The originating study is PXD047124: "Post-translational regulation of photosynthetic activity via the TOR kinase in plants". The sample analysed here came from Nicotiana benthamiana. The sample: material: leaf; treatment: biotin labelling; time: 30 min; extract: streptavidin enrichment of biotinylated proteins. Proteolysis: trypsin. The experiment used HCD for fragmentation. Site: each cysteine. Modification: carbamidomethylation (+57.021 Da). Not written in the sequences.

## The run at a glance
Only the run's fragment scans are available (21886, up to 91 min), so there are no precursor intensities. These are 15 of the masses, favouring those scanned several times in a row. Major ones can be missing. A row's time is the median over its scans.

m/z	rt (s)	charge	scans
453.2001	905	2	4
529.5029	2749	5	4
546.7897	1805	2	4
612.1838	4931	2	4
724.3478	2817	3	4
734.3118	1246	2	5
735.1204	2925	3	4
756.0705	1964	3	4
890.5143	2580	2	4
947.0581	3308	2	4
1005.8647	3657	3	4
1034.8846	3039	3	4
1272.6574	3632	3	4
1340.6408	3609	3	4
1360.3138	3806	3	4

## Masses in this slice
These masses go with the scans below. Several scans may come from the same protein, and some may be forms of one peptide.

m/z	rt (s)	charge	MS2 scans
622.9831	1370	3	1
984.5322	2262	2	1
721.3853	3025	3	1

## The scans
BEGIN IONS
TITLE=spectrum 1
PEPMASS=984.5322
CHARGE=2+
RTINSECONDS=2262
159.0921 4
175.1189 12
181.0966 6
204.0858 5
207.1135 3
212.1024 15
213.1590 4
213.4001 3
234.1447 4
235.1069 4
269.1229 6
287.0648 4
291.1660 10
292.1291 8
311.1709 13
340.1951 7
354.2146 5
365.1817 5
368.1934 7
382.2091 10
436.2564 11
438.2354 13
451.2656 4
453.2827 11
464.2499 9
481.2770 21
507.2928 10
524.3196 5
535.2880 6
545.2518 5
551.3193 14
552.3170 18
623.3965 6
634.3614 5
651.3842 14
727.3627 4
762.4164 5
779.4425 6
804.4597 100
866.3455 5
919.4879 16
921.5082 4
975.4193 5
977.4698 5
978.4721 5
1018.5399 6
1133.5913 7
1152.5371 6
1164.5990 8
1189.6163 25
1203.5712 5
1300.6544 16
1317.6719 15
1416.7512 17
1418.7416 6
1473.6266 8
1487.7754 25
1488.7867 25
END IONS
Best hit: LGPNVAVQGNVDPGVLFGSK
Confidence in the match: 99%
Competing matches: none close
From: Uroporphyrinogen decarboxylase (LOC104225045, A0A1U7WKB1, Nicotiana sylvestris)
Explained peaks:
234.14: y2
291.17: y3
438.24: y4
551.32: y5
804.46: y8
919.49: y9
1189.62: y12
1317.67: y13
1416.75: y14
1487.78: y15
382.21: b4
481.28: b5
552.32: b6
651.38: b7
779.44: b8
1164.60: b12
365.18: b4-NH3
464.25: b5-NH3
535.29: b6-NH3
634.36: b7-NH3
762.42: b8-NH3
1300.65: b14-H2O
354.21: a4
453.28: a5
524.32: a6
212.10: internal PN
213.16: internal VL
269.12: internal GPN
292.13: internal FGS
311.17: internal PNV
368.19: internal GPNV
1488.79: y15 iso1

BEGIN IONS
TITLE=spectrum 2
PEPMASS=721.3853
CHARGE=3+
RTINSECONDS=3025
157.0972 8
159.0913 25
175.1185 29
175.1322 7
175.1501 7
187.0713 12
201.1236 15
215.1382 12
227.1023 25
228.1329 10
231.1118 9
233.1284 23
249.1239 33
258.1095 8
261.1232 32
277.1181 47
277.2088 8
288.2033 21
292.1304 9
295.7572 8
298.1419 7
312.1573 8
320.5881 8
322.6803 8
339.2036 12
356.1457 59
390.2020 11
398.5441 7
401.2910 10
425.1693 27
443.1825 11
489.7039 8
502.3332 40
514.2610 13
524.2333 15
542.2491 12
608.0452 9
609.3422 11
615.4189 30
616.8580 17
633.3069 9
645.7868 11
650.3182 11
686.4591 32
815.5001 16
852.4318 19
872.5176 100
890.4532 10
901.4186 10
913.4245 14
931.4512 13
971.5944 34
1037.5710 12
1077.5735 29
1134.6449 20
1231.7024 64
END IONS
Best hit: EFIPEESVPYVGEALTILR
Confidence in the match: 99%
Competing matches: none close
From: Uroporphyrinogen decarboxylase (LOC104225045, A0A1U7WKB1, Nicotiana sylvestris)
Explained peaks:
175.12: y1
288.20: y2
401.29: y3
502.33: y4
615.42: y5
686.46: y6
815.50: y7
872.52: y8
971.59: y9
1134.64: y10
1231.70: y11
277.12: b2
390.20: b3
931.45: b8
913.42: b8-H2O
249.12: a2
157.10: internal VG
187.07: internal GE
215.14: internal LT
227.10: internal PE
233.13: internal PY-CO
258.11: internal GEA
261.12: internal PY
356.15: internal PEE
542.25: internal PEESV

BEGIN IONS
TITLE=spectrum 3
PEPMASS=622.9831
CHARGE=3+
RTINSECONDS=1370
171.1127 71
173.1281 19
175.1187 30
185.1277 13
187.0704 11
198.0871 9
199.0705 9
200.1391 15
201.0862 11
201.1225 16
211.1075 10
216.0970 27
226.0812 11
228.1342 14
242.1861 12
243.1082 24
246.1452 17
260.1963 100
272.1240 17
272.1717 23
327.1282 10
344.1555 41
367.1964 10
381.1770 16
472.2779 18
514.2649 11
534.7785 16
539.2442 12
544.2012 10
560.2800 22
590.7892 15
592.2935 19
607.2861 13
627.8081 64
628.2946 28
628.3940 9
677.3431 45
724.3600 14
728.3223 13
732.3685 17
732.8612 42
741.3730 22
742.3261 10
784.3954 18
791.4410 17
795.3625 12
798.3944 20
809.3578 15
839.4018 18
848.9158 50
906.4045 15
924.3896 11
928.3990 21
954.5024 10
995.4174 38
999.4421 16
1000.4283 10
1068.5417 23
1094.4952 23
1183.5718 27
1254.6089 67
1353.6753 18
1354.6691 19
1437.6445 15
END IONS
Best hit: AVTNQVADNYYRPDLK
Confidence in the match: 99%
Competing matches: none close
From: 60S ribosomal protein L28-1-like (LOC104231253, A0A1U7WYY1, Nicotiana sylvestris)
Explained peaks:
260.20: y2
472.28: y4
791.44: y6
954.50: y7
1068.54: y8
534.78: y8^2
1183.57: y9
592.29: y9^2
1254.61: y10
627.81: y10^2
1353.68: y11
677.34: y11^2
741.37: y12^2
798.39: y13^2
848.92: y14^2
171.11: b2
514.26: b5
242.19: y2-H2O
732.37: y12-H2O^2
732.86: y12-NH3^2
795.36: b14-H2O^2
173.13: internal VT-CO
187.07: internal AD
198.09: internal TN-H2O
200.14: internal QV-CO
201.12: internal VT
216.10: internal TN
228.13: internal QV
243.11: internal NQ
344.16: internal TNQ
1354.67: y11 iso1

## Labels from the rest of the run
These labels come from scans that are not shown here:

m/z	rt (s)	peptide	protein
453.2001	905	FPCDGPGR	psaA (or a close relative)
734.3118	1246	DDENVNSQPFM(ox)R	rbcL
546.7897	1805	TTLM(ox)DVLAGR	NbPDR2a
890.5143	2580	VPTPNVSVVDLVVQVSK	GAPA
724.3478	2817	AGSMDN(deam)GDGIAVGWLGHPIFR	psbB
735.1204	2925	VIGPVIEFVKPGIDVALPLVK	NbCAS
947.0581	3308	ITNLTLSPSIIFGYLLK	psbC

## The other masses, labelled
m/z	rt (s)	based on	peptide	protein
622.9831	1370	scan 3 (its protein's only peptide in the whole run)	AVTNQVADNYYRPDLK	60S ribosomal protein L28-1-like (A0A1U7WYY1) (rests on one peptide)
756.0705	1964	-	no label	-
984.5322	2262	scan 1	LGPNVAVQGNVDPGVLFGSK	Uroporphyrinogen decarboxylase (A0A1U7WKB1)
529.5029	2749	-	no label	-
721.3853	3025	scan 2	EFIPEESVPYVGEALTILR	Uroporphyrinogen decarboxylase (A0A1U7WKB1)
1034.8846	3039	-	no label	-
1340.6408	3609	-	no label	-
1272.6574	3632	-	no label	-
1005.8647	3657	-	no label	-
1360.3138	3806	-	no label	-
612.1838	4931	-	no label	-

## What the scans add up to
- Scans 1 and 2: 2 peptides of Uroporphyrinogen decarboxylase (LOC104225045, A0A1U7WKB1, Nicotiana sylvestris). These scans cover residues 160-178 and 326-345 of its 393 residues.